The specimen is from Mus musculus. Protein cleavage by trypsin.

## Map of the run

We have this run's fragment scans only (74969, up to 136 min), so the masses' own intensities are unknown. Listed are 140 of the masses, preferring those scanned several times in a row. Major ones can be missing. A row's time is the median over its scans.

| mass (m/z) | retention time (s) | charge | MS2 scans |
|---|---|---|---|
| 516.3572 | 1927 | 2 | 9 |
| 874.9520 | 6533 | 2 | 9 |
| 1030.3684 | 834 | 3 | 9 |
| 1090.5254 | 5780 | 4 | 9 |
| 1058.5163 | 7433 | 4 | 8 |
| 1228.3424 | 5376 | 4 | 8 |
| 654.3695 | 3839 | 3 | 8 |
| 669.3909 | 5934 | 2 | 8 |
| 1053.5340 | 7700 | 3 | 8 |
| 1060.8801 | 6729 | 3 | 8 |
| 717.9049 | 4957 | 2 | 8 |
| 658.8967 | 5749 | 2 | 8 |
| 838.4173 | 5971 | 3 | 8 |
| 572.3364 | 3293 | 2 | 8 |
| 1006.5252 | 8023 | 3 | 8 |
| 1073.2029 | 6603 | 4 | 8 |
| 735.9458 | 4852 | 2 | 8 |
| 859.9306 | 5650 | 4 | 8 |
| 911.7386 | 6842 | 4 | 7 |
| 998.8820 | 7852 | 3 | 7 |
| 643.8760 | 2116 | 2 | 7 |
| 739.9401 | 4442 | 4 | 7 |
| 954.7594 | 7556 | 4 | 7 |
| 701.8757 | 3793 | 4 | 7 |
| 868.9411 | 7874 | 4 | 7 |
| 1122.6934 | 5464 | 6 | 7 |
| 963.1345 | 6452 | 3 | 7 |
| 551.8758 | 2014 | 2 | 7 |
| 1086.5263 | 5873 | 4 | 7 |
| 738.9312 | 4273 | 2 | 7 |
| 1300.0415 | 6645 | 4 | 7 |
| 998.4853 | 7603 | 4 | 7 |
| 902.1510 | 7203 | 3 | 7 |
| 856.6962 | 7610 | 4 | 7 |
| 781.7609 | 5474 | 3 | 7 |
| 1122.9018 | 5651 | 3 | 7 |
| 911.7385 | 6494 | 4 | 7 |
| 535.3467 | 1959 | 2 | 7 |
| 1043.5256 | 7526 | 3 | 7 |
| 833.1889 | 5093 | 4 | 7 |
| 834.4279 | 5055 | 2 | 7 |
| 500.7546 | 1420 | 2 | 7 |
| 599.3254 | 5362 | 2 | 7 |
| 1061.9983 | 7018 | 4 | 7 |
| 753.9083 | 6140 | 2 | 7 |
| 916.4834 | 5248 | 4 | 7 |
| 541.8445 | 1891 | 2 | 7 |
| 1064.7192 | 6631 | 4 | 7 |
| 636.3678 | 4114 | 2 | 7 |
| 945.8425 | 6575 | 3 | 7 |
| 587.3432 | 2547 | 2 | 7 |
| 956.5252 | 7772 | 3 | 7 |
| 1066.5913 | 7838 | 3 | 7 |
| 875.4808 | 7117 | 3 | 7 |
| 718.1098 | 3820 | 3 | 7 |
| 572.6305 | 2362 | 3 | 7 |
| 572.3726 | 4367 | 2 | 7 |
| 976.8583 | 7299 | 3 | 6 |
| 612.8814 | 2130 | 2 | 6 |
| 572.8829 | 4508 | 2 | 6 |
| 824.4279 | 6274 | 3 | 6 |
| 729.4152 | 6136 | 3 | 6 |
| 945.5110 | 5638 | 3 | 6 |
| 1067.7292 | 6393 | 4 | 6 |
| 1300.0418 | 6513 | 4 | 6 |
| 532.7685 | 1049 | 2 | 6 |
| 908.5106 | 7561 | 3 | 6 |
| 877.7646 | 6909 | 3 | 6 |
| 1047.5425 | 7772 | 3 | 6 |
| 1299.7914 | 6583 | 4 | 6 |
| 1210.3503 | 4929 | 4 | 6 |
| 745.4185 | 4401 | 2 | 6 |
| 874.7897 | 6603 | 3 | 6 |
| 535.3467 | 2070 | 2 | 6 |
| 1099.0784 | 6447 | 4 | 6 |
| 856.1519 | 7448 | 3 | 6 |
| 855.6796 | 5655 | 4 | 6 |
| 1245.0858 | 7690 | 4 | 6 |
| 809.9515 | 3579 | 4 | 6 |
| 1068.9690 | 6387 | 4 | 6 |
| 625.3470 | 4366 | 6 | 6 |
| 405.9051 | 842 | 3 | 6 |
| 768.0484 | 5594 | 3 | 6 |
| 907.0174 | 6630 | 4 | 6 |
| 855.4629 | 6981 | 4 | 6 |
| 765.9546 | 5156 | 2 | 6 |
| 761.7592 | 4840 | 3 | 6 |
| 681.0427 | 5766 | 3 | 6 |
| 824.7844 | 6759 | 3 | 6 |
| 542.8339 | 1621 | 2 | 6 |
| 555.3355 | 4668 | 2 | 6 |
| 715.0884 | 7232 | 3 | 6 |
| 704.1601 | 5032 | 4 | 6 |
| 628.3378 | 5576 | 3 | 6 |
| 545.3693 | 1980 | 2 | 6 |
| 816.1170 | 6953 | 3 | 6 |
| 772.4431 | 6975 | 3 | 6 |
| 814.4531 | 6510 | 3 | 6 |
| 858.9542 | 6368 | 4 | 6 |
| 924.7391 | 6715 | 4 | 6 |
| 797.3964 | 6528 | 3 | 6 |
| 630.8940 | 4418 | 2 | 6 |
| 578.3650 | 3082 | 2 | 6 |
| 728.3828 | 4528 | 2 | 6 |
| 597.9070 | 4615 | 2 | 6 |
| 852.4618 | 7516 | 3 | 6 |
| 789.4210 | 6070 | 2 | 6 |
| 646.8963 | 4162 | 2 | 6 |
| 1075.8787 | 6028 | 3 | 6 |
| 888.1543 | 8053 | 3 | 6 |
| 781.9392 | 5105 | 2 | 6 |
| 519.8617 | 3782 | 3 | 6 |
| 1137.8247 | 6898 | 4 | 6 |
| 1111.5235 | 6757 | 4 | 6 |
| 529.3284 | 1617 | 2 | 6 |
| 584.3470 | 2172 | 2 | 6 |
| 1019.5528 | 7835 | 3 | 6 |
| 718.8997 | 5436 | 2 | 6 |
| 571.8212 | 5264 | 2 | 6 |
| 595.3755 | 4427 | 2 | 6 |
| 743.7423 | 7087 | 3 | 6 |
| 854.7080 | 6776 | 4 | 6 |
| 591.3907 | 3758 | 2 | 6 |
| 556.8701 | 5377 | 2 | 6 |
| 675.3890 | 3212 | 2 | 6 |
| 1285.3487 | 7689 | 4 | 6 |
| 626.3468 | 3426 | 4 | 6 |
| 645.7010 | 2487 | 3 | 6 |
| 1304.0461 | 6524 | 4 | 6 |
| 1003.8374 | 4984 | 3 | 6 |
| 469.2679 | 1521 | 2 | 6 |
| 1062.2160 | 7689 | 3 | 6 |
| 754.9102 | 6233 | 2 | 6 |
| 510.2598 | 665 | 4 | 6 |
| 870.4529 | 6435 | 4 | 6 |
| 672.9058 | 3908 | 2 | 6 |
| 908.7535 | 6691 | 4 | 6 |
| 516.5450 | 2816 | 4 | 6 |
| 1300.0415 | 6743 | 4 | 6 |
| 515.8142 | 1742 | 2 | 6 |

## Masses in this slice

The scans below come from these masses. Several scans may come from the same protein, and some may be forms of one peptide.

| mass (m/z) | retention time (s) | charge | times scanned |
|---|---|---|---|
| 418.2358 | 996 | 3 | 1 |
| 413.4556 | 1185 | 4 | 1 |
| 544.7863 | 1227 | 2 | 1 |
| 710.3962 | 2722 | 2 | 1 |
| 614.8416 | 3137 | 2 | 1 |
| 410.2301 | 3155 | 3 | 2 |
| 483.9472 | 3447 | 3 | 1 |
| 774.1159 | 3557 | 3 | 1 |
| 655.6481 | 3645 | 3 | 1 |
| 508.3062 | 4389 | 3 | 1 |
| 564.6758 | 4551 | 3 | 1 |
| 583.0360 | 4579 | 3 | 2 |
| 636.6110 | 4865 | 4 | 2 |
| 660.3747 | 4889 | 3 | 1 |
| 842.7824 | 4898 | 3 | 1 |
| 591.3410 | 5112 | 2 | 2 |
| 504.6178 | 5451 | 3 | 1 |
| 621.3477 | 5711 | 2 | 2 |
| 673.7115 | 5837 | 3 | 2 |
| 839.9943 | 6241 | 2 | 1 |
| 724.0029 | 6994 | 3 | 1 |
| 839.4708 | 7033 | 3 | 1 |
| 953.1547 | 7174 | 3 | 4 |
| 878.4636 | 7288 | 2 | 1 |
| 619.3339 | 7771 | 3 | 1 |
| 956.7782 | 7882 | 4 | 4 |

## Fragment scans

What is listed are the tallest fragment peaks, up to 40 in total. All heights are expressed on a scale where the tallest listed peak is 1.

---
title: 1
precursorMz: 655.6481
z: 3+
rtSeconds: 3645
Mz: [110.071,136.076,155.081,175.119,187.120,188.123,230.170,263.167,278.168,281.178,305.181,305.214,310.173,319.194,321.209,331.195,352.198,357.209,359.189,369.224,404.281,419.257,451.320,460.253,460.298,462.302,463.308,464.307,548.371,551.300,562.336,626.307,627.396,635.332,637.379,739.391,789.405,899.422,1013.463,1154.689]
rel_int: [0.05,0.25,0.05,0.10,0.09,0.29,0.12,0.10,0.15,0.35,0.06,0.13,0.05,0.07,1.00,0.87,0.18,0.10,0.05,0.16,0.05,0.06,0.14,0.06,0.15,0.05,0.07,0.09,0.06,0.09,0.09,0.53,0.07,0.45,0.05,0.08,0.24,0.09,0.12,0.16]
Putative peptide: [TMTpro]-NTDPGYNC[Carbamidomethyl]LPC[Carbamidomethyl]PPR
Match confidence: confident
Lower-ranked matches: -
Protein: Thrombospondin-1 (Thbs1, P35441)
Explained peaks:
m/z 136.076: Imm-Y
m/z 175.119: y1
m/z 305.214: tag ion
m/z 352.198: y3-NH3
m/z 369.224: y3
m/z 419.257: b1
m/z 626.307: y5
m/z 635.332: b3
m/z 739.391: y6
m/z 789.405: b5
m/z 899.422: y7
m/z 1013.463: y8

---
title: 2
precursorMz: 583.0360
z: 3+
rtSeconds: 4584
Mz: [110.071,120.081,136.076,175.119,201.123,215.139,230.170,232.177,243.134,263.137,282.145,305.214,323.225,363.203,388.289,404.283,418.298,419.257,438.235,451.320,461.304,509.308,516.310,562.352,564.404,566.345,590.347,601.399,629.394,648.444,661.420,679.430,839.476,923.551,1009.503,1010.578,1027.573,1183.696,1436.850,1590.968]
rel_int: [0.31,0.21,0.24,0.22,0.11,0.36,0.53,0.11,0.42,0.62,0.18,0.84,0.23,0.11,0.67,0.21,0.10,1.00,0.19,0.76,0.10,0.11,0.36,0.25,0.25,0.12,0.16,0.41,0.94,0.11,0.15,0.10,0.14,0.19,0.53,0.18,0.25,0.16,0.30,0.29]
Putative peptide: [TMTpro]-K[TMTpro]SPFDIK[TMTpro]
Match confidence: confident
Lower-ranked matches: -
Protein: RNA helicase aquarius (Aqr, Q8CFQ3)
Explained peaks:
m/z 120.081: Imm-F
m/z 305.214: tag ion
m/z 451.320: y1
m/z 461.304: b3++
m/z 564.404: y2
m/z 661.420: y3-H2O
m/z 679.430: y3
m/z 923.551: y5
m/z 1010.578: y6
m/z 1183.696: b5

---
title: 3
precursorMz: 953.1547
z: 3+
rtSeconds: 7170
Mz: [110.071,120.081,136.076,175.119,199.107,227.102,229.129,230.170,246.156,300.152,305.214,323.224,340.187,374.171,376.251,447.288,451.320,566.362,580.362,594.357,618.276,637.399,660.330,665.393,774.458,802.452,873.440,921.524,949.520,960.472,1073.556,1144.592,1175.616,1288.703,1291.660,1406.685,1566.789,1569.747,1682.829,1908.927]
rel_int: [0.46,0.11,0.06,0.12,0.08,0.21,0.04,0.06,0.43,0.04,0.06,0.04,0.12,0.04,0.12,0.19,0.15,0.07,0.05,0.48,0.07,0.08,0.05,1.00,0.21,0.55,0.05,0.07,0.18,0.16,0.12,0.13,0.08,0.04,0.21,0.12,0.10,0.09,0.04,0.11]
Putative peptide: [TMTpro]-AAFAHFPELYDFALSNVAEVDAR
Match confidence: confident
Lower-ranked matches: -
Protein: RNA helicase aquarius (Aqr, Q8CFQ3)
Explained peaks:
m/z 110.071: Imm-H
m/z 120.081: Imm-F
m/z 136.076: Imm-Y
m/z 175.119: y1
m/z 199.107: PE-CO internal
m/z 227.102: PE internal
m/z 229.129: y2-NH3
m/z 246.156: y2
m/z 305.214: tag ion
m/z 340.187: PEL internal
m/z 374.171: FPE internal
m/z 376.251: b1
m/z 447.288: b2
m/z 566.362: a3
m/z 594.357: b3
m/z 618.276: PELYD internal
m/z 637.399: a4
m/z 660.330: y6
m/z 665.393: b4
m/z 774.458: a5
m/z 802.452: b5
m/z 873.440: y8
m/z 921.524: a6
m/z 949.520: b6
m/z 960.472: y9
m/z 1073.556: y10
m/z 1144.592: y11
m/z 1175.616: b8
m/z 1288.703: b9
m/z 1291.660: y12
m/z 1406.685: y13
m/z 1566.789: b11
m/z 1569.747: y14
m/z 1682.829: y15
m/z 1908.927: y17

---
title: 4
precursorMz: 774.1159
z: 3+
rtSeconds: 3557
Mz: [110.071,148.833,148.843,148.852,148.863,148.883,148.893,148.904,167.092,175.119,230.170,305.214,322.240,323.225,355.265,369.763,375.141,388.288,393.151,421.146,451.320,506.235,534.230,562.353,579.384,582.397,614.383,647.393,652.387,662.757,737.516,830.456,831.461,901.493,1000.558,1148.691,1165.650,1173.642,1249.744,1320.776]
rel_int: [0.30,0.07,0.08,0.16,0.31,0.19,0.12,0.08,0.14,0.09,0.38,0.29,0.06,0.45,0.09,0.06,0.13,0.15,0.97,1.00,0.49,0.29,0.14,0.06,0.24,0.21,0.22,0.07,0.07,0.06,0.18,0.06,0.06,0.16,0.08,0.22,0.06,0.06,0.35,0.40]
Putative peptide: [TMTpro]-K[TMTpro]PNAETAVASEYK[TMTpro]
Match confidence: confident
Lower-ranked matches: -
Protein: Wings apart-like protein homolog (Wapl, Q65Z40)
Explained peaks:
m/z 305.214: tag ion
m/z 451.320: y1
m/z 614.383: y2
m/z 737.516: b1
m/z 830.456: y4
m/z 831.461: y4 isotope
m/z 901.493: y5
m/z 1000.558: y6
m/z 1148.691: b5
m/z 1249.744: b6
m/z 1320.776: b7

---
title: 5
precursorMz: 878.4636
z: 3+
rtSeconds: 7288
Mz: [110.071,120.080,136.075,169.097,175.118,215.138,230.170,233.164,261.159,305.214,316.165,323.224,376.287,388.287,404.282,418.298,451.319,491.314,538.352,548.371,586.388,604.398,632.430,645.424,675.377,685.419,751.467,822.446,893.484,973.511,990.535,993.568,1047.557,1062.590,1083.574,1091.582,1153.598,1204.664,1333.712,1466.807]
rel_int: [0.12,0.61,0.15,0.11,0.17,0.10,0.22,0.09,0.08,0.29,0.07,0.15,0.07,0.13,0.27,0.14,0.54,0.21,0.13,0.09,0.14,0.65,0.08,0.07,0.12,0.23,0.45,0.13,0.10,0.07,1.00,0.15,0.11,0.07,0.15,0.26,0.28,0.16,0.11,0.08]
Putative peptide: [TMTpro]-VSLFQNC[Carbamidomethyl]FELTPAFSQLTAR
Match confidence: confident
Lower-ranked matches: -
Protein: RNA helicase aquarius (Aqr, Q8CFQ3)
Explained peaks:
m/z 120.080: Imm-F
m/z 169.097: PA internal
m/z 175.118: y1
m/z 215.138: LT internal
m/z 233.164: LF-CO internal
m/z 261.159: LF internal
m/z 305.214: tag ion
m/z 316.165: PAF internal
m/z 376.287: a1
m/z 404.282: b1
m/z 491.314: b2
m/z 586.388: b3-H2O
m/z 604.398: b3
m/z 675.377: y6
m/z 751.467: b4
m/z 822.446: y7
m/z 893.484: y8
m/z 973.511: y9-NH3
m/z 990.535: y9
m/z 993.568: b6
m/z 1091.582: y10
m/z 1153.598: b7
m/z 1204.664: y11
m/z 1333.712: y12

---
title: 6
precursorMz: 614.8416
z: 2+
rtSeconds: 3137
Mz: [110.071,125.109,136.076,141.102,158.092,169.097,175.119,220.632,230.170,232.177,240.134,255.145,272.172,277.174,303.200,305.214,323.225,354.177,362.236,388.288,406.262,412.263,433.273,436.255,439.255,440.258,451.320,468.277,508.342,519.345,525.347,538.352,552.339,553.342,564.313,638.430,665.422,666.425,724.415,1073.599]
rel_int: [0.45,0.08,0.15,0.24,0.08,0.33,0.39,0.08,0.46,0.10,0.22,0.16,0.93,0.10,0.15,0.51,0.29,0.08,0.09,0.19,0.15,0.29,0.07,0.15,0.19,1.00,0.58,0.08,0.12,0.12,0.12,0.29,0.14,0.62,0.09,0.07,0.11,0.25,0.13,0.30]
Putative peptide: [TMTpro]-TLWHDPR
Match confidence: fairly confident
Lower-ranked matches: -
Protein: Thrombospondin-1 (Thbs1, P35441)
Explained peaks:
m/z 110.071: Imm-H
m/z 158.092: y1-NH3
m/z 175.119: y1
m/z 255.145: y2-NH3
m/z 272.172: y2
m/z 305.214: tag ion
m/z 406.262: b1
m/z 519.345: b2

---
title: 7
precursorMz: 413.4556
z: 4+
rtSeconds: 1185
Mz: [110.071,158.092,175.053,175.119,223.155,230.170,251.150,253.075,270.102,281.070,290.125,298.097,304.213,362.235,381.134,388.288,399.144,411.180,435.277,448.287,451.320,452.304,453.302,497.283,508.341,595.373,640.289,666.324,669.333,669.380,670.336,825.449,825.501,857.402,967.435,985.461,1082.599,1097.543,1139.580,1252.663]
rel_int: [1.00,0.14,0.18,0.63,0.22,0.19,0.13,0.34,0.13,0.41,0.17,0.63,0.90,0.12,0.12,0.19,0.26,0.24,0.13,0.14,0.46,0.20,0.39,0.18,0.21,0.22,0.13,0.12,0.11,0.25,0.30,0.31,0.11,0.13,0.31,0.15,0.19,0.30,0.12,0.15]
Putative peptide: TC[Carbamidomethyl]HIQEC[Carbamidomethyl]DK[TMTpro]R
Match confidence: confident
Lower-ranked matches: -
Protein: Thrombospondin-1 (Thbs1, P35441)
Explained peaks:
m/z 110.071: Imm-H
m/z 158.092: y1-NH3
m/z 175.119: y1
m/z 304.213: y2++
m/z 381.134: b3-H2O
m/z 399.144: b3
m/z 411.180: C[Carbamidomethyl]HI internal
m/z 640.289: b5
m/z 1139.580: y6
m/z 1252.663: y7

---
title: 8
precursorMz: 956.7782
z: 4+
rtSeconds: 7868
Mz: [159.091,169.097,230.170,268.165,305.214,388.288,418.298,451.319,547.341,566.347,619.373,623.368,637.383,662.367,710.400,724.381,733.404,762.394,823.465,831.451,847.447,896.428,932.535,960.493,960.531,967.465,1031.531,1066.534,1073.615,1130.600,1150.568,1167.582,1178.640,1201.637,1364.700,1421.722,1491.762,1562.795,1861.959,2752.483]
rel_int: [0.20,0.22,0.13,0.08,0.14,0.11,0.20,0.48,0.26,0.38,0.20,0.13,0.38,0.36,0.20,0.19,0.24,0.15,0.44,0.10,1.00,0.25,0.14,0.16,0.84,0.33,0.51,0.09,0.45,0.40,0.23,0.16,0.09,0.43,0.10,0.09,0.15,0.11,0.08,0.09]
Putative peptide: [TMTpro]-IEN[Deamidated]ANLIPAVPDDK[TMTpro]FQDLLDAVWADK[TMTpro]
Match confidence: fairly confident
Lower-ranked matches: -
Protein: Thrombospondin-1 (Thbs1, P35441)
Explained peaks:
m/z 159.091: Imm-W
m/z 169.097: PA internal
m/z 268.165: PAV internal
m/z 305.214: tag ion
m/z 418.298: b1
m/z 451.319: y1
m/z 547.341: b2
m/z 566.347: y2
m/z 619.373: y3-H2O
m/z 637.383: y3
m/z 662.367: b3
m/z 733.404: b4
m/z 823.465: y4
m/z 847.447: b5
m/z 932.535: a6
m/z 960.531: b6
m/z 1073.615: b7

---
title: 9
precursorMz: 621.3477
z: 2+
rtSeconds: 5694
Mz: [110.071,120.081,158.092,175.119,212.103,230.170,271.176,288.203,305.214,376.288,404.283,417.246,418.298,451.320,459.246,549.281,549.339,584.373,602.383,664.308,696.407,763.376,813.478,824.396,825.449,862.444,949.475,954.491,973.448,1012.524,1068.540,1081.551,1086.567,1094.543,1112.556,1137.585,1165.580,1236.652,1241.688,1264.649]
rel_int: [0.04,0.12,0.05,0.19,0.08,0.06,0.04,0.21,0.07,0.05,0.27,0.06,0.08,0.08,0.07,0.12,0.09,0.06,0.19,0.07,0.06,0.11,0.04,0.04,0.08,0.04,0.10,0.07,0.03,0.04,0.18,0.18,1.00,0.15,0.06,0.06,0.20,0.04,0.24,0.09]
Putative peptide: [TMTpro]-LMFEELR
Match confidence: confident
Lower-ranked matches: -
Protein: RNA-splicing ligase RtcB homolog (Rtcb, Q99LF4)
Explained peaks:
m/z 120.081: Imm-F
m/z 158.092: y1-NH3
m/z 175.119: y1
m/z 271.176: y2-NH3
m/z 288.203: y2
m/z 305.214: tag ion
m/z 417.246: y3
m/z 418.298: b1
m/z 549.339: b2
m/z 696.407: b3
m/z 824.396: y6
m/z 825.449: b4
m/z 954.491: b5
m/z 1241.688: precursor
Apparently also in the isolation window: [TMTpro]-VPTPNVSVVDLTC[Carbamidomethyl]R (3+), giving y4 549.281, b3 602.383, y5 664.308, y6 763.376, b5 813.478, y7 862.444, y8 949.475

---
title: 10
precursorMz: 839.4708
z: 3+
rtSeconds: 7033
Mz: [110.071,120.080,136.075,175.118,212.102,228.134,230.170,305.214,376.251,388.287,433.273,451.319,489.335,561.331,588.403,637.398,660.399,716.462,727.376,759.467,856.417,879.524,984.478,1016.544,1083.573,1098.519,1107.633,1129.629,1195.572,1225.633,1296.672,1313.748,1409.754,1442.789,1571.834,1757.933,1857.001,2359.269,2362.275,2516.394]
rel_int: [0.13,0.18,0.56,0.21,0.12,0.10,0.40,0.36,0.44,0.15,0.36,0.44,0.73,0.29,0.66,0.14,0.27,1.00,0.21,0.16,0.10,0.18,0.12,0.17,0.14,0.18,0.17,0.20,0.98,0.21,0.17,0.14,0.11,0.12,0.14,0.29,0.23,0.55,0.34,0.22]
Putative peptide: [TMTpro]-QQVVSVEEALLATGQWK[TMTpro] with a sodium ion in place of a proton (+21.982 Da); the site is not settled
Match confidence: fairly confident
Lower-ranked matches: -
Protein: Thrombospondin-1 (Thbs1, P35441)
Explained peaks:
m/z 305.214: tag ion
m/z 433.273: b1
m/z 451.319: y1
m/z 561.331: b2
m/z 637.398: y2
m/z 660.399: b3
m/z 759.467: b4
m/z 1225.633: b8
m/z 1296.672: b9
m/z 1409.754: b10
m/z 1442.789: y10
m/z 1571.834: y11
m/z 1757.933: y13
m/z 1857.001: y14
m/z 2516.394: precursor

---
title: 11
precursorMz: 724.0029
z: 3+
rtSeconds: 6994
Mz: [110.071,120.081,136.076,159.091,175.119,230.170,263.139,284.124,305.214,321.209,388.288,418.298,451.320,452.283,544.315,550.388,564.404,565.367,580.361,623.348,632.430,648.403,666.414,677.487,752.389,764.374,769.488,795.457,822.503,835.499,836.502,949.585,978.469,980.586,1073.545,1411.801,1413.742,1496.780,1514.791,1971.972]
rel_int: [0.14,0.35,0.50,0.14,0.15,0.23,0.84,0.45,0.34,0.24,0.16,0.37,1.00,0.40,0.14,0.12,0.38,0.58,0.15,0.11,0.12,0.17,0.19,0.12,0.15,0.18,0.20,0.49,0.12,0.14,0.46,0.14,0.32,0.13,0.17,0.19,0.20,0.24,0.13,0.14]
Putative peptide: [TMTpro]-FITEYDNSAQDFGDPF
Match confidence: fairly confident
Lower-ranked matches: -
Protein: Periphilin 1 (Pphln1, G3X959)
Explained peaks:
m/z 120.081: Imm-F
m/z 136.076: Imm-Y
m/z 263.139: y2
m/z 305.214: tag ion
m/z 452.283: b1
m/z 565.367: b2
m/z 648.403: b3-H2O
m/z 666.414: b3
m/z 795.457: b4
m/z 1073.545: b6

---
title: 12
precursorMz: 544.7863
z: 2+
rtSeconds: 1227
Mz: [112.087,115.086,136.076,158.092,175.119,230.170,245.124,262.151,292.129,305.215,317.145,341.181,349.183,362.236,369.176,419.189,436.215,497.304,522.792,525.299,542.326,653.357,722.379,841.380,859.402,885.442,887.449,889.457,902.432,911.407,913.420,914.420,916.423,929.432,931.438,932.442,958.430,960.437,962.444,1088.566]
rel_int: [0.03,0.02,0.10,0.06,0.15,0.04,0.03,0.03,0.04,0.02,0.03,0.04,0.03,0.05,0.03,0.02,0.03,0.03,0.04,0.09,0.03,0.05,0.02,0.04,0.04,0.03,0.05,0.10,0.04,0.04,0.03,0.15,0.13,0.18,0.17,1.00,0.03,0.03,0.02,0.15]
Putative peptide: [TMTpro]-GYQSSSR
Match confidence: confident
Lower-ranked matches: -
Protein: Thrombospondin-1 (Thbs1, P35441) (or a close relative)
Explained peaks:
m/z 112.087: Imm-R-NH3
m/z 136.076: Imm-Y
m/z 158.092: y1-NH3
m/z 175.119: y1
m/z 245.124: y2-NH3
m/z 262.151: y2
m/z 305.215: tag ion
m/z 349.183: y3
m/z 362.236: b1
m/z 419.189: y4-NH3
m/z 436.215: y4
m/z 497.304: a2
m/z 525.299: b2
m/z 653.357: b3
m/z 722.379: b4-H2O
m/z 1088.566: precursor

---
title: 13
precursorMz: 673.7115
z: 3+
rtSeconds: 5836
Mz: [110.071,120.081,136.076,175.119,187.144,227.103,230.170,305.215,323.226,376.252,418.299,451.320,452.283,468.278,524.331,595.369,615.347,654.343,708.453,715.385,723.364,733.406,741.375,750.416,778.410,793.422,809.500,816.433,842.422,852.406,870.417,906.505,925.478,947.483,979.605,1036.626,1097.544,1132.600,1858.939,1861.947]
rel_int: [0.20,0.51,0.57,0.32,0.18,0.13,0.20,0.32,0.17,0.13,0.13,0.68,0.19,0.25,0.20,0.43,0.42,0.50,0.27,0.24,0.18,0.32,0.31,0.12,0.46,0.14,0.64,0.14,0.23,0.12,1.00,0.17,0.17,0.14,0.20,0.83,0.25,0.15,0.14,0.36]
Putative peptide: [TMTpro]-FSDSEIGGITIAHVIR
Match confidence: confident
Lower-ranked matches: -
Protein: Signal transducer and transcription activator 6 (Stat6, P52633)
Explained peaks:
m/z 110.071: Imm-H
m/z 120.081: Imm-F
m/z 175.119: y1
m/z 305.215: tag ion
m/z 452.283: b1
m/z 524.331: y4
m/z 595.369: y5
m/z 654.343: b3
m/z 708.453: y6
m/z 723.364: b4-H2O
m/z 741.375: b4
m/z 809.500: y7
m/z 842.422: a5
m/z 852.406: b5-H2O
m/z 870.417: b5
m/z 979.605: y9
m/z 1036.626: y10
m/z 1097.544: b8

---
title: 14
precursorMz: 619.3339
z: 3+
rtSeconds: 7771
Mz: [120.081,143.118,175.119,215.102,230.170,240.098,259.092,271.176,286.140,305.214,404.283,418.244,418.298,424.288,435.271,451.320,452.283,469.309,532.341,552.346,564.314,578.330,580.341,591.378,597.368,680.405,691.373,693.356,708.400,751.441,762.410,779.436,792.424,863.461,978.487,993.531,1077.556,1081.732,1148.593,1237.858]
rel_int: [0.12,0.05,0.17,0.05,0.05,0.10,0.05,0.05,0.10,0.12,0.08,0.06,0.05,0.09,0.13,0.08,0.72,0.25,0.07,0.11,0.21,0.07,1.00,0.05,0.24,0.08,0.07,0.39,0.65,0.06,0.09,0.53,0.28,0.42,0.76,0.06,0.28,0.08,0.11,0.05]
Putative peptide: [TMTpro]-FQQAVDAVEEFLR
Match confidence: confident
Lower-ranked matches: -
Protein: Cytokine-like nuclear factor N-PAC (Glyr1, Q922P9)
Explained peaks:
m/z 120.081: Imm-F
m/z 175.119: y1
m/z 215.102: VD internal
m/z 259.092: EE internal
m/z 271.176: y2-NH3
m/z 286.140: AVD internal
m/z 305.214: tag ion
m/z 418.244: y3-NH3
m/z 424.288: a1
m/z 435.271: y3
m/z 452.283: b1
m/z 552.346: a2
m/z 564.314: y4
m/z 580.341: b2
m/z 680.405: a3
m/z 691.373: b3-NH3
m/z 693.356: y5
m/z 708.400: b3
m/z 751.441: a4
m/z 762.410: b4-NH3
m/z 779.436: b4
m/z 792.424: y6
m/z 863.461: y7
m/z 978.487: y8
m/z 993.531: b6
m/z 1077.556: y9
m/z 1148.593: y10

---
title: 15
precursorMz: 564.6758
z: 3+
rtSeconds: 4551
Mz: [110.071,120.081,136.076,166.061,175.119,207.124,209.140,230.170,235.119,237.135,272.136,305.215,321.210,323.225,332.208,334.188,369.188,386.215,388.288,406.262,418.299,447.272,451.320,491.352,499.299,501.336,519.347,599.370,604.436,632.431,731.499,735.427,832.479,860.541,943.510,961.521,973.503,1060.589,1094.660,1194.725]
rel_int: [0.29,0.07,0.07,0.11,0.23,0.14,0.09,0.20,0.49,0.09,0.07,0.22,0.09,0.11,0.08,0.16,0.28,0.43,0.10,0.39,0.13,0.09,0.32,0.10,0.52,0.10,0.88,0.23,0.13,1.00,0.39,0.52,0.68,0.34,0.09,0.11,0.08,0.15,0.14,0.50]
Putative peptide: [TMTpro]-TLIVEPHVIPNR
Match confidence: confident
Lower-ranked matches: -
Protein: RNA helicase aquarius (Aqr, Q8CFQ3)
Explained peaks:
m/z 110.071: Imm-H
m/z 175.119: y1
m/z 207.124: PH-CO internal
m/z 209.140: HV-CO internal
m/z 235.119: PH internal
m/z 237.135: HV internal
m/z 272.136: y2-NH3
m/z 305.215: tag ion
m/z 334.188: PHV internal
m/z 369.188: y3-NH3
m/z 386.215: y3
m/z 406.262: b1
m/z 447.272: PHVI internal
m/z 491.352: a2
m/z 499.299: y4
m/z 501.336: b2-H2O
m/z 519.347: b2
m/z 604.436: a3
m/z 632.431: b3
m/z 731.499: b4
m/z 735.427: y6
m/z 832.479: y7
m/z 860.541: b5
m/z 943.510: y8-H2O
m/z 961.521: y8
m/z 1060.589: y9
m/z 1094.660: b7

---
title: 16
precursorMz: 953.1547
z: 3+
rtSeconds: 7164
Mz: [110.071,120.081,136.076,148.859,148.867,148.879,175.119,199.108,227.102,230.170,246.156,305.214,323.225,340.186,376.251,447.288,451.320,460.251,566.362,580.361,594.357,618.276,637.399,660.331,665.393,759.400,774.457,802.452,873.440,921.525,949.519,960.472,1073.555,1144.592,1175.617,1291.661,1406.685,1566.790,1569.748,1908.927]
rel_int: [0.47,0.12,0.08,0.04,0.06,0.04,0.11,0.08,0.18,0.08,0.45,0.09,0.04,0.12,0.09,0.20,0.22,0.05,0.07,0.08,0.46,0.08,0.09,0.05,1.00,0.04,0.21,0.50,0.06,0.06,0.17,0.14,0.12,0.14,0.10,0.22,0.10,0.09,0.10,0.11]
The same precursor as scan 3 and at about the same time. Shared peaks include scan 3's y8, y9, y10, y11, y12, y13, y14 and y17.
Putative peptide: [TMTpro]-AAFAHFPELYDFALSNVAEVDAR
Match confidence: confident
Lower-ranked matches: -
Protein: RNA helicase aquarius (Aqr, Q8CFQ3)
Explained peaks:
m/z 110.071: Imm-H
m/z 120.081: Imm-F
m/z 136.076: Imm-Y
m/z 175.119: y1
m/z 199.108: PE-CO internal
m/z 227.102: PE internal
m/z 246.156: y2
m/z 305.214: tag ion
m/z 340.186: PEL internal
m/z 376.251: b1
m/z 447.288: b2
m/z 460.251: y4
m/z 566.362: a3
m/z 594.357: b3
m/z 618.276: PELYD internal
m/z 637.399: a4
m/z 660.331: y6
m/z 665.393: b4
m/z 759.400: y7
m/z 774.457: a5
m/z 802.452: b5
m/z 873.440: y8
m/z 921.525: a6
m/z 949.519: b6
m/z 960.472: y9
m/z 1073.555: y10
m/z 1144.592: y11
m/z 1175.617: b8
m/z 1291.661: y12
m/z 1406.685: y13
m/z 1566.790: b11
m/z 1569.748: y14
m/z 1908.927: y17

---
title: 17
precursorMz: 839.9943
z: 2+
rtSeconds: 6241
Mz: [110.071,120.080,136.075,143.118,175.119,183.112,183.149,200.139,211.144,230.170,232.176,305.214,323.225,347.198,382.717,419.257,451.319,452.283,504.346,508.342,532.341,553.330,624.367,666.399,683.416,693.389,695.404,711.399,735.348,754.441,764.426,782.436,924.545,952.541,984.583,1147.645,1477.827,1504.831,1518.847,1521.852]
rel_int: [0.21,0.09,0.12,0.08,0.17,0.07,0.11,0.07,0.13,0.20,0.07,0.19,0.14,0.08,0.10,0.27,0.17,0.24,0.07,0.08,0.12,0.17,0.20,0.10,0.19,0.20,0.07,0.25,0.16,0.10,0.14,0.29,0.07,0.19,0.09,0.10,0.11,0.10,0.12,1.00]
Putative peptide: [TMTpro]-NIYSLTPLLGQR
Match confidence: confident
Lower-ranked matches: -
Protein: Epoxide hydrolase 1 (Ephx1, Q9D379)
Explained peaks:
m/z 136.075: Imm-Y
m/z 175.119: y1
m/z 305.214: tag ion
m/z 419.257: b1
m/z 504.346: a2
m/z 532.341: b2
m/z 666.399: y6-NH3
m/z 683.416: y6
m/z 695.404: b3
m/z 754.441: a4
m/z 764.426: b4-H2O
m/z 782.436: b4
m/z 984.583: y9
m/z 1147.645: y10

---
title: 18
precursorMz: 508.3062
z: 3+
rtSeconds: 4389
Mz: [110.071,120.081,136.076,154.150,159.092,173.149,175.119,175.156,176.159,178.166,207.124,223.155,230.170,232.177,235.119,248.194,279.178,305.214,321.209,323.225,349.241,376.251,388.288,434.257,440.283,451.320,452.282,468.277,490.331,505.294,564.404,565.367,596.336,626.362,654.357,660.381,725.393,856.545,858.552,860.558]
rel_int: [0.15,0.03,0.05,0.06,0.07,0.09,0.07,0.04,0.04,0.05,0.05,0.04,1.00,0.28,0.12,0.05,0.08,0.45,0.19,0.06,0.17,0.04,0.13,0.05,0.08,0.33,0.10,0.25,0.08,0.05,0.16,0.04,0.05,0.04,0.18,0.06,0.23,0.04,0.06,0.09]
Putative peptide: [TMTpro]-YWAPHIK[TMTpro]
Match confidence: leaning
Lower-ranked matches: -
Protein: RNA helicase aquarius (Aqr, Q8CFQ3), if the peptide is right
Explained peaks:
m/z 110.071: Imm-H
m/z 136.076: Imm-Y
m/z 159.092: Imm-W
m/z 305.214: tag ion
m/z 440.283: a1
m/z 451.320: y1
m/z 468.277: b1
m/z 564.404: y2
m/z 626.362: a2
m/z 654.357: b2
m/z 725.393: b3

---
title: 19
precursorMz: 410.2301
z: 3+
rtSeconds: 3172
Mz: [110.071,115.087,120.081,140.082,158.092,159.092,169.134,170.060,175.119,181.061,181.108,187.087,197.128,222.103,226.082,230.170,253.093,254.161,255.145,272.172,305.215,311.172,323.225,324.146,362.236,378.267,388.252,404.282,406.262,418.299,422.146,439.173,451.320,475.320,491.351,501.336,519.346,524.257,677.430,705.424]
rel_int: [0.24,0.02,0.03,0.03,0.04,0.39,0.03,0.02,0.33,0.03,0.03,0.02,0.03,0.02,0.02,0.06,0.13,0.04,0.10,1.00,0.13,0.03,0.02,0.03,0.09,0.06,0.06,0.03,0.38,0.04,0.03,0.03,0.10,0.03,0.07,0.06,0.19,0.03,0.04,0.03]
The same neutral mass as scan 6, in a different charge state. Recurring here: that scan's b1, b2, y1 and y2.
Putative peptide: [TMTpro]-TLWHDPR
Match confidence: fairly confident
Lower-ranked matches: -
Protein: Thrombospondin-1 (Thbs1, P35441)
Explained peaks:
m/z 110.071: Imm-H
m/z 158.092: y1-NH3
m/z 159.092: Imm-W
m/z 175.119: y1
m/z 253.093: HD internal
m/z 254.161: y2-H2O
m/z 255.145: y2-NH3
m/z 272.172: y2
m/z 305.215: tag ion
m/z 324.146: WH internal
m/z 378.267: a1
m/z 406.262: b1
m/z 439.173: WHD internal
m/z 491.351: a2
m/z 501.336: b2-H2O
m/z 519.346: b2
m/z 524.257: y4
m/z 677.430: a3
m/z 705.424: b3

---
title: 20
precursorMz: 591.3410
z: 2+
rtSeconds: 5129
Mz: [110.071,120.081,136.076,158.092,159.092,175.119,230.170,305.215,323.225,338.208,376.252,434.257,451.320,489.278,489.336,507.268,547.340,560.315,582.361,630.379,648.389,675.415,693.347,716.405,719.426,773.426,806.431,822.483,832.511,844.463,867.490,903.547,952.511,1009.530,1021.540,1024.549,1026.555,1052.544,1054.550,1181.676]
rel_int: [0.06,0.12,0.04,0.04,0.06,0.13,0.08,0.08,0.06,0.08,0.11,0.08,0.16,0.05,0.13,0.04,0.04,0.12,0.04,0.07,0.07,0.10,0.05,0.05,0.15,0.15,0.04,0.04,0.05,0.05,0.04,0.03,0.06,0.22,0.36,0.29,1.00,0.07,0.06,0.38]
Putative peptide: [TMTpro]-ALWFQGR
Match confidence: confident
Lower-ranked matches: -
Protein: Matrin-3 (Matr3, Q8K310)
Explained peaks:
m/z 120.081: Imm-F
m/z 158.092: y1-NH3
m/z 159.092: Imm-W
m/z 175.119: y1
m/z 305.215: tag ion
m/z 376.252: b1
m/z 489.336: b2
m/z 507.268: y4
m/z 675.415: b3
m/z 693.347: y5
m/z 806.431: y6
m/z 822.483: b4
m/z 1181.676: precursor
Apparently also in the isolation window: [TMTpro]-EITALAPSTMK[TMTpro] (3+), giving y1 451.320, b2 547.340, y2 582.361, b3 648.389, b4 719.426, b5 832.511, y5 867.490, b6 903.547

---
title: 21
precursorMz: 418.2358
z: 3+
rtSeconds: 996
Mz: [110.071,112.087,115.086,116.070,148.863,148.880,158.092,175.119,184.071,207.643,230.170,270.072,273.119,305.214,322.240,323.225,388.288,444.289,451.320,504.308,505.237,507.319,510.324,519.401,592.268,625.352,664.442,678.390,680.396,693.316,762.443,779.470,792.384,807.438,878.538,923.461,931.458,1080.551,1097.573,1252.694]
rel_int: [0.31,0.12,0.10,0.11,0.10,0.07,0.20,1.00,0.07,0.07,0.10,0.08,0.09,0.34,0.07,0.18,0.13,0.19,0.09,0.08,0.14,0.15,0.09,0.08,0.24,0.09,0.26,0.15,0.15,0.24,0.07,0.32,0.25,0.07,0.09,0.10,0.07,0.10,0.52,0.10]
Putative peptide: [TMTpro]-RVTSGSADR
Match confidence: confident
Lower-ranked matches: -
Protein: Cytokine-like nuclear factor N-PAC (Glyr1, Q922P9)
Explained peaks:
m/z 112.087: Imm-R-NH3
m/z 158.092: y1-NH3
m/z 175.119: y1
m/z 273.119: y2-NH3
m/z 305.214: tag ion
m/z 505.237: y5
m/z 592.268: y6
m/z 693.316: y7
m/z 792.384: y8
m/z 1252.694: precursor

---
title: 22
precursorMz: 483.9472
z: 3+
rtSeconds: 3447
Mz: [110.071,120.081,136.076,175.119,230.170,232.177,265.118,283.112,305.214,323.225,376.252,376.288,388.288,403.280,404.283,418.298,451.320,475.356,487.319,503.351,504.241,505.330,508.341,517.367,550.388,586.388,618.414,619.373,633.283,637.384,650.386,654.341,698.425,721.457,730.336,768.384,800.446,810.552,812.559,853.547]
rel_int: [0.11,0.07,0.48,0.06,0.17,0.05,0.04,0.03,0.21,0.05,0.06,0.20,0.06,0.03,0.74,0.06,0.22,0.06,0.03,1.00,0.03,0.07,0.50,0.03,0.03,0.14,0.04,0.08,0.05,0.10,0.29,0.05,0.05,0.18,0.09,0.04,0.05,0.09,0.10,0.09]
Putative peptide: [TMTpro]-VVM[Oxidation]YEGK[TMTpro]
Match confidence: confident
Lower-ranked matches: -
Protein: Thrombospondin-1 (Thbs1, P35441)
Explained peaks:
m/z 136.076: Imm-Y
m/z 305.214: tag ion
m/z 376.288: a1
m/z 404.283: b1
m/z 451.320: y1
m/z 475.356: a2
m/z 503.351: b2
m/z 508.341: y2
m/z 586.388: b3-CH4SO
m/z 619.373: y3-H2O
m/z 637.384: y3
m/z 650.386: b3
m/z 800.446: y4

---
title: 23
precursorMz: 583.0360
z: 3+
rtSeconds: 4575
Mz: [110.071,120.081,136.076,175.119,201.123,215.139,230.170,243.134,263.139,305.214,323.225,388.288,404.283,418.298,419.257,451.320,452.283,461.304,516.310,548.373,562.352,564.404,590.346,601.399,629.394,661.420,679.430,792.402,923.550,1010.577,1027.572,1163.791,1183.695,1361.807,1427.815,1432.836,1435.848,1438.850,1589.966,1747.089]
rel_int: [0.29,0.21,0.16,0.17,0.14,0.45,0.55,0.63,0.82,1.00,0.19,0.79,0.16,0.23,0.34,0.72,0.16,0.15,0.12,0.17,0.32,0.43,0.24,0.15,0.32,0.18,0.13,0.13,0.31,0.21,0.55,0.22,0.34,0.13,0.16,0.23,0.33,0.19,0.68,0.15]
Same precursor as scan 2 and at about the same time. Shared peaks include that scan's b3++, b5, y1, y2, y3, y5 and y6.
Putative peptide: [TMTpro]-K[TMTpro]SPFDIK[TMTpro]
Match confidence: confident
Lower-ranked matches: -
Protein: RNA helicase aquarius (Aqr, Q8CFQ3)
Explained peaks:
m/z 120.081: Imm-F
m/z 305.214: tag ion
m/z 451.320: y1
m/z 461.304: b3++
m/z 564.404: y2
m/z 661.420: y3-H2O
m/z 679.430: y3
m/z 923.550: y5
m/z 1010.577: y6
m/z 1183.695: b5
m/z 1747.089: precursor

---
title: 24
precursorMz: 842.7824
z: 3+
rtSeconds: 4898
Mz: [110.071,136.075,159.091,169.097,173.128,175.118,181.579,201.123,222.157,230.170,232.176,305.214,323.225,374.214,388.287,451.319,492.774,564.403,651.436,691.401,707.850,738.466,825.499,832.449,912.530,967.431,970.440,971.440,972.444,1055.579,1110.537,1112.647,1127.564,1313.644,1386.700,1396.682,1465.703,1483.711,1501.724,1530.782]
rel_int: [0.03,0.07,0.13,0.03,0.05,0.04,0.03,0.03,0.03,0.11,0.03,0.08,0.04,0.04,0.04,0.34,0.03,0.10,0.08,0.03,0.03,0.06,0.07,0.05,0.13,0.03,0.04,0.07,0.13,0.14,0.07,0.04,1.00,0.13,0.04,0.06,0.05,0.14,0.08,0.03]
Putative peptide: [TMTpro]-RTESAYDWTSLSSSSIK[TMTpro]
Match confidence: confident
Lower-ranked matches: -
Protein: Ras association (RalGDS/AF-6) and pleckstrin homology domains 1 (Raph1, F2Z3U3)
Explained peaks:
m/z 136.075: Imm-Y
m/z 159.091: Imm-W
m/z 173.128: SL-CO internal
m/z 201.123: SL internal
m/z 305.214: tag ion
m/z 451.319: y1
m/z 564.403: y2
m/z 651.436: y3
m/z 691.401: b3
m/z 707.850: b9++
m/z 738.466: y4
m/z 825.499: y5
m/z 832.449: b5-NH3
m/z 912.530: y6
m/z 1110.537: b7-NH3
m/z 1112.647: y8
m/z 1127.564: b7
m/z 1313.644: b8
m/z 1396.682: b9-H2O
m/z 1483.711: b10-H2O
m/z 1501.724: b10

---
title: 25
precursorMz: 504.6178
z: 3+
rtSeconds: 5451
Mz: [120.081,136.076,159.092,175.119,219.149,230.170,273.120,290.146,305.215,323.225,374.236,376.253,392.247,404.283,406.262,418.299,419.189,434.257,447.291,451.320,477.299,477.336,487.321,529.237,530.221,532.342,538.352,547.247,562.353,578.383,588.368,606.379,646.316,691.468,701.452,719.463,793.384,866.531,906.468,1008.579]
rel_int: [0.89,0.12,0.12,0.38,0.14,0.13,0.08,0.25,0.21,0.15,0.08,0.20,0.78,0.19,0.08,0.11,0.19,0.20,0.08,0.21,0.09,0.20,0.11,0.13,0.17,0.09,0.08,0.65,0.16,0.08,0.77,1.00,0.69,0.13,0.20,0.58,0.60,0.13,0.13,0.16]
Putative peptide: [TMTpro]-SITLFVQEDR
Match confidence: confident
Lower-ranked matches: -
Protein: Thrombospondin-1 (Thbs1, P35441)
Explained peaks:
m/z 120.081: Imm-F
m/z 175.119: y1
m/z 273.120: y2-NH3
m/z 290.146: y2
m/z 305.215: tag ion
m/z 392.247: b1
m/z 419.189: y3
m/z 477.336: a2
m/z 487.321: b2-H2O
m/z 529.237: y4-H2O
m/z 530.221: y4-NH3
m/z 547.247: y4
m/z 578.383: a3
m/z 588.368: b3-H2O
m/z 606.379: b3
m/z 646.316: y5
m/z 691.468: a4
m/z 701.452: b4-H2O
m/z 719.463: b4
m/z 793.384: y6
m/z 866.531: b5
m/z 906.468: y7

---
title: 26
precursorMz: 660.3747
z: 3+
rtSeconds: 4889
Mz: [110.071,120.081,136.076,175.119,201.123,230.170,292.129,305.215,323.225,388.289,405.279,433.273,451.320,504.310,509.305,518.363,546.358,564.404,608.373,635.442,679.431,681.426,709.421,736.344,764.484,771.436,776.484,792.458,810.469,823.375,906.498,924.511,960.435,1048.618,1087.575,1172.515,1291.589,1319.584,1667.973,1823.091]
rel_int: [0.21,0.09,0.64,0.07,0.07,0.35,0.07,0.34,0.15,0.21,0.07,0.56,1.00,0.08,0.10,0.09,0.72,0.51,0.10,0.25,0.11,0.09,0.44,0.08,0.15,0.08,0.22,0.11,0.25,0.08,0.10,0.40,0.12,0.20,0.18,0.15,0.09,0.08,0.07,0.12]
Putative peptide: [TMTpro]-QLYTNYQEALK[TMTpro]
Match confidence: confident
Lower-ranked matches: -
Protein: Ras association (RalGDS/AF-6) and pleckstrin homology domains 1 (Raph1, F2Z3U3)
Explained peaks:
m/z 136.076: Imm-Y
m/z 292.129: YQ internal
m/z 305.215: tag ion
m/z 405.279: a1
m/z 433.273: b1
m/z 451.320: y1
m/z 518.363: a2
m/z 546.358: b2
m/z 564.404: y2
m/z 635.442: y3
m/z 681.426: a3
m/z 709.421: b3
m/z 764.484: y4
m/z 792.458: b4-H2O
m/z 810.469: b4
m/z 906.498: b5-H2O
m/z 924.511: b5
m/z 1087.575: b6

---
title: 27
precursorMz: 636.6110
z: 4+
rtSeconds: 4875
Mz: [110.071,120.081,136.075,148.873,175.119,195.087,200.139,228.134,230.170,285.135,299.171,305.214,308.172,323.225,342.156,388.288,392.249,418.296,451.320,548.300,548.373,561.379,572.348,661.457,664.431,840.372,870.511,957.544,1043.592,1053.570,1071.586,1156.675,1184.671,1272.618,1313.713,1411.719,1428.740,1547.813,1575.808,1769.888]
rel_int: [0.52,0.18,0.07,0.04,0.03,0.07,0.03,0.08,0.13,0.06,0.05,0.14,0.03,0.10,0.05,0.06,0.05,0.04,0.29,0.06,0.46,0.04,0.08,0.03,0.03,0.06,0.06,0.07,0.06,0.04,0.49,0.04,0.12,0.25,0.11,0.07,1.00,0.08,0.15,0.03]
Putative peptide: [TMTpro]-RGAPPSSNIEDFHGLLPK[TMTpro]
Match confidence: confident
Lower-ranked matches: -
Protein: Matrin-3 (Matr3, Q8K310)
Explained peaks:
m/z 110.071: Imm-H
m/z 120.081: Imm-F
m/z 195.087: HG internal
m/z 200.139: NI-CO internal
m/z 228.134: NI internal
m/z 285.135: FH internal
m/z 305.214: tag ion
m/z 308.172: HGL internal
m/z 342.156: FHG internal
m/z 451.320: y1
m/z 548.373: y2
m/z 561.379: a3
m/z 572.348: b3-NH3
m/z 661.457: y3
m/z 870.511: b6
m/z 957.544: b7
m/z 1043.592: a8
m/z 1053.570: b8-H2O
m/z 1071.586: b8
m/z 1156.675: a9
m/z 1184.671: b9
m/z 1313.713: b10
m/z 1411.719: b11-NH3
m/z 1428.740: b11
m/z 1547.813: a12
m/z 1575.808: b12
m/z 1769.888: b14

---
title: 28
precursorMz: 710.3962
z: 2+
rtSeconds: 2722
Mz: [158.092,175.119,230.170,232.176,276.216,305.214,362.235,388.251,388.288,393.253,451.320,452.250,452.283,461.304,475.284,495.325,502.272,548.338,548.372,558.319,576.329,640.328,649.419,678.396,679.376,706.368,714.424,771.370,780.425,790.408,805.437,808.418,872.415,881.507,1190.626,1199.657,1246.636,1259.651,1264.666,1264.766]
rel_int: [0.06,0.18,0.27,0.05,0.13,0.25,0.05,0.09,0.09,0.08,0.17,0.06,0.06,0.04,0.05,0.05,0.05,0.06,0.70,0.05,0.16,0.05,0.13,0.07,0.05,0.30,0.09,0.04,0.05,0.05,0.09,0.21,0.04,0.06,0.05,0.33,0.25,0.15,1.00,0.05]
Putative peptide: [TMTpro]-GSQEVLGQAAR
Match confidence: fairly confident
Lower-ranked matches: -
Protein: Man(5)GlcNAc(2)-PP-dolichol translocation protein RFT1 (Rft1, Q8C3B8)
Explained peaks:
m/z 158.092: y1-NH3
m/z 175.119: y1
m/z 305.214: tag ion
m/z 362.235: b1
m/z 502.272: y5
m/z 706.368: b4
m/z 714.424: y7
m/z 805.437: b5
Apparently also in the isolation window: [TMTpro]-M[Oxidation]STMTPK[TMTpro] (2+), giving y1 451.320, y2 548.372, b3 640.328, y3 649.419, b4 771.370, b5 872.415, y5 881.507

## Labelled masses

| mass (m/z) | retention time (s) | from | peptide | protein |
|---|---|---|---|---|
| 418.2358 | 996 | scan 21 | [TMTpro]-RVTSGSADR | Glyr1 |
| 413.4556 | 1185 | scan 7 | TC[Carbamidomethyl]HIQEC[Carbamidomethyl]DK[TMTpro]R | Thbs1 |
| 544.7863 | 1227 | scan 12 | [TMTpro]-GYQSSSR | Thbs1 (or a close relative) |
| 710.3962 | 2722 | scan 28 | [TMTpro]-GSQEVLGQAAR | Rft1 |
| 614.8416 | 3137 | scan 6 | [TMTpro]-TLWHDPR | Thbs1 |
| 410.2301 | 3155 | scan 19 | [TMTpro]-TLWHDPR | Thbs1 |
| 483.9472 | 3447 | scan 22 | [TMTpro]-VVM[Oxidation]YEGK[TMTpro] | Thbs1 |
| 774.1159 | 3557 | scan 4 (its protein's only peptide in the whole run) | [TMTpro]-K[TMTpro]PNAETAVASEYK[TMTpro] | Wapl (rests on one peptide) |
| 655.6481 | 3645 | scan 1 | [TMTpro]-NTDPGYNC[Carbamidomethyl]LPC[Carbamidomethyl]PPR | Thbs1 |
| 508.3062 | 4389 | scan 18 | [TMTpro]-YWAPHIK[TMTpro] (uncertain) | Aqr, if the peptide is right |
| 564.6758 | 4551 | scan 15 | [TMTpro]-TLIVEPHVIPNR | Aqr |
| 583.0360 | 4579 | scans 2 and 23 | [TMTpro]-K[TMTpro]SPFDIK[TMTpro] | Aqr |
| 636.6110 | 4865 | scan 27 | [TMTpro]-RGAPPSSNIEDFHGLLPK[TMTpro] | Matr3 |
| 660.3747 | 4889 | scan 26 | [TMTpro]-QLYTNYQEALK[TMTpro] | Raph1 |
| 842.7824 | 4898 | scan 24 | [TMTpro]-RTESAYDWTSLSSSSIK[TMTpro] | Raph1 |
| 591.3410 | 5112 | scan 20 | [TMTpro]-ALWFQGR | Matr3 |
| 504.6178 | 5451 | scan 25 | [TMTpro]-SITLFVQEDR | Thbs1 |
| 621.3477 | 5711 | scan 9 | [TMTpro]-LMFEELR | Rtcb |
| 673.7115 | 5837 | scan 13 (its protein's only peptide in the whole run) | [TMTpro]-FSDSEIGGITIAHVIR | Stat6 (rests on one peptide) |
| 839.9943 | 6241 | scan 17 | [TMTpro]-NIYSLTPLLGQR | Ephx1 |
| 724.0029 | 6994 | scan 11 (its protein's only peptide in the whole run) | [TMTpro]-FITEYDNSAQDFGDPF | Pphln1 (rests on one peptide) |
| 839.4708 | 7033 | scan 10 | [TMTpro]-QQVVSVEEALLATGQWK[TMTpro] plus a sodium ion in place of a proton (+21.982 Da), site not determined | Thbs1 |
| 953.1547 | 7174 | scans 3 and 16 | [TMTpro]-AAFAHFPELYDFALSNVAEVDAR | Aqr |
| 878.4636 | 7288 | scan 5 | [TMTpro]-VSLFQNC[Carbamidomethyl]FELTPAFSQLTAR | Aqr |
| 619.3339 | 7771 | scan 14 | [TMTpro]-FQQAVDAVEEFLR | Glyr1 |
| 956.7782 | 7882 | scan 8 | [TMTpro]-IEN[Deamidated]ANLIPAVPDDK[TMTpro]FQDLLDAVWADK[TMTpro] | Thbs1 |

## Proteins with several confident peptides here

- Scans 1, 6, 7, 8, 10, 12, 19, 22 and 25: 8 peptides of Thrombospondin-1 (Thbs1, P35441). These scans cover residues 61-86, 138-164, 422-431, 610-623, 1028-1034, 1092-1098 and 1123-1129 of its 1170 residues. 1 of the peptides could also come from a close relative.
- Scans 2, 3, 5, 15, 16 and 23: 4 peptides of RNA helicase aquarius (Aqr, Q8CFQ3). These scans cover residues 38-44, 340-362, 776-787 and 1311-1330 of its 1481 residues. Scan 18 may belong here too.
- Scans 14 and 21: 2 peptides of Cytokine-like nuclear factor N-PAC (Glyr1, Q922P9). These scans cover residues 79-91 and 146-154 of its 546 residues.
- Scans 20 and 27: 2 peptides of Matrin-3 (Matr3, Q8K310). These scans cover residues 270-287 and 556-562 of its 846 residues.
- Scans 24 and 26: 2 peptides of Ras association (RalGDS/AF-6) and pleckstrin homology domains 1 (Raph1, F2Z3U3). These scans cover residues 509-536 of its 1266 residues.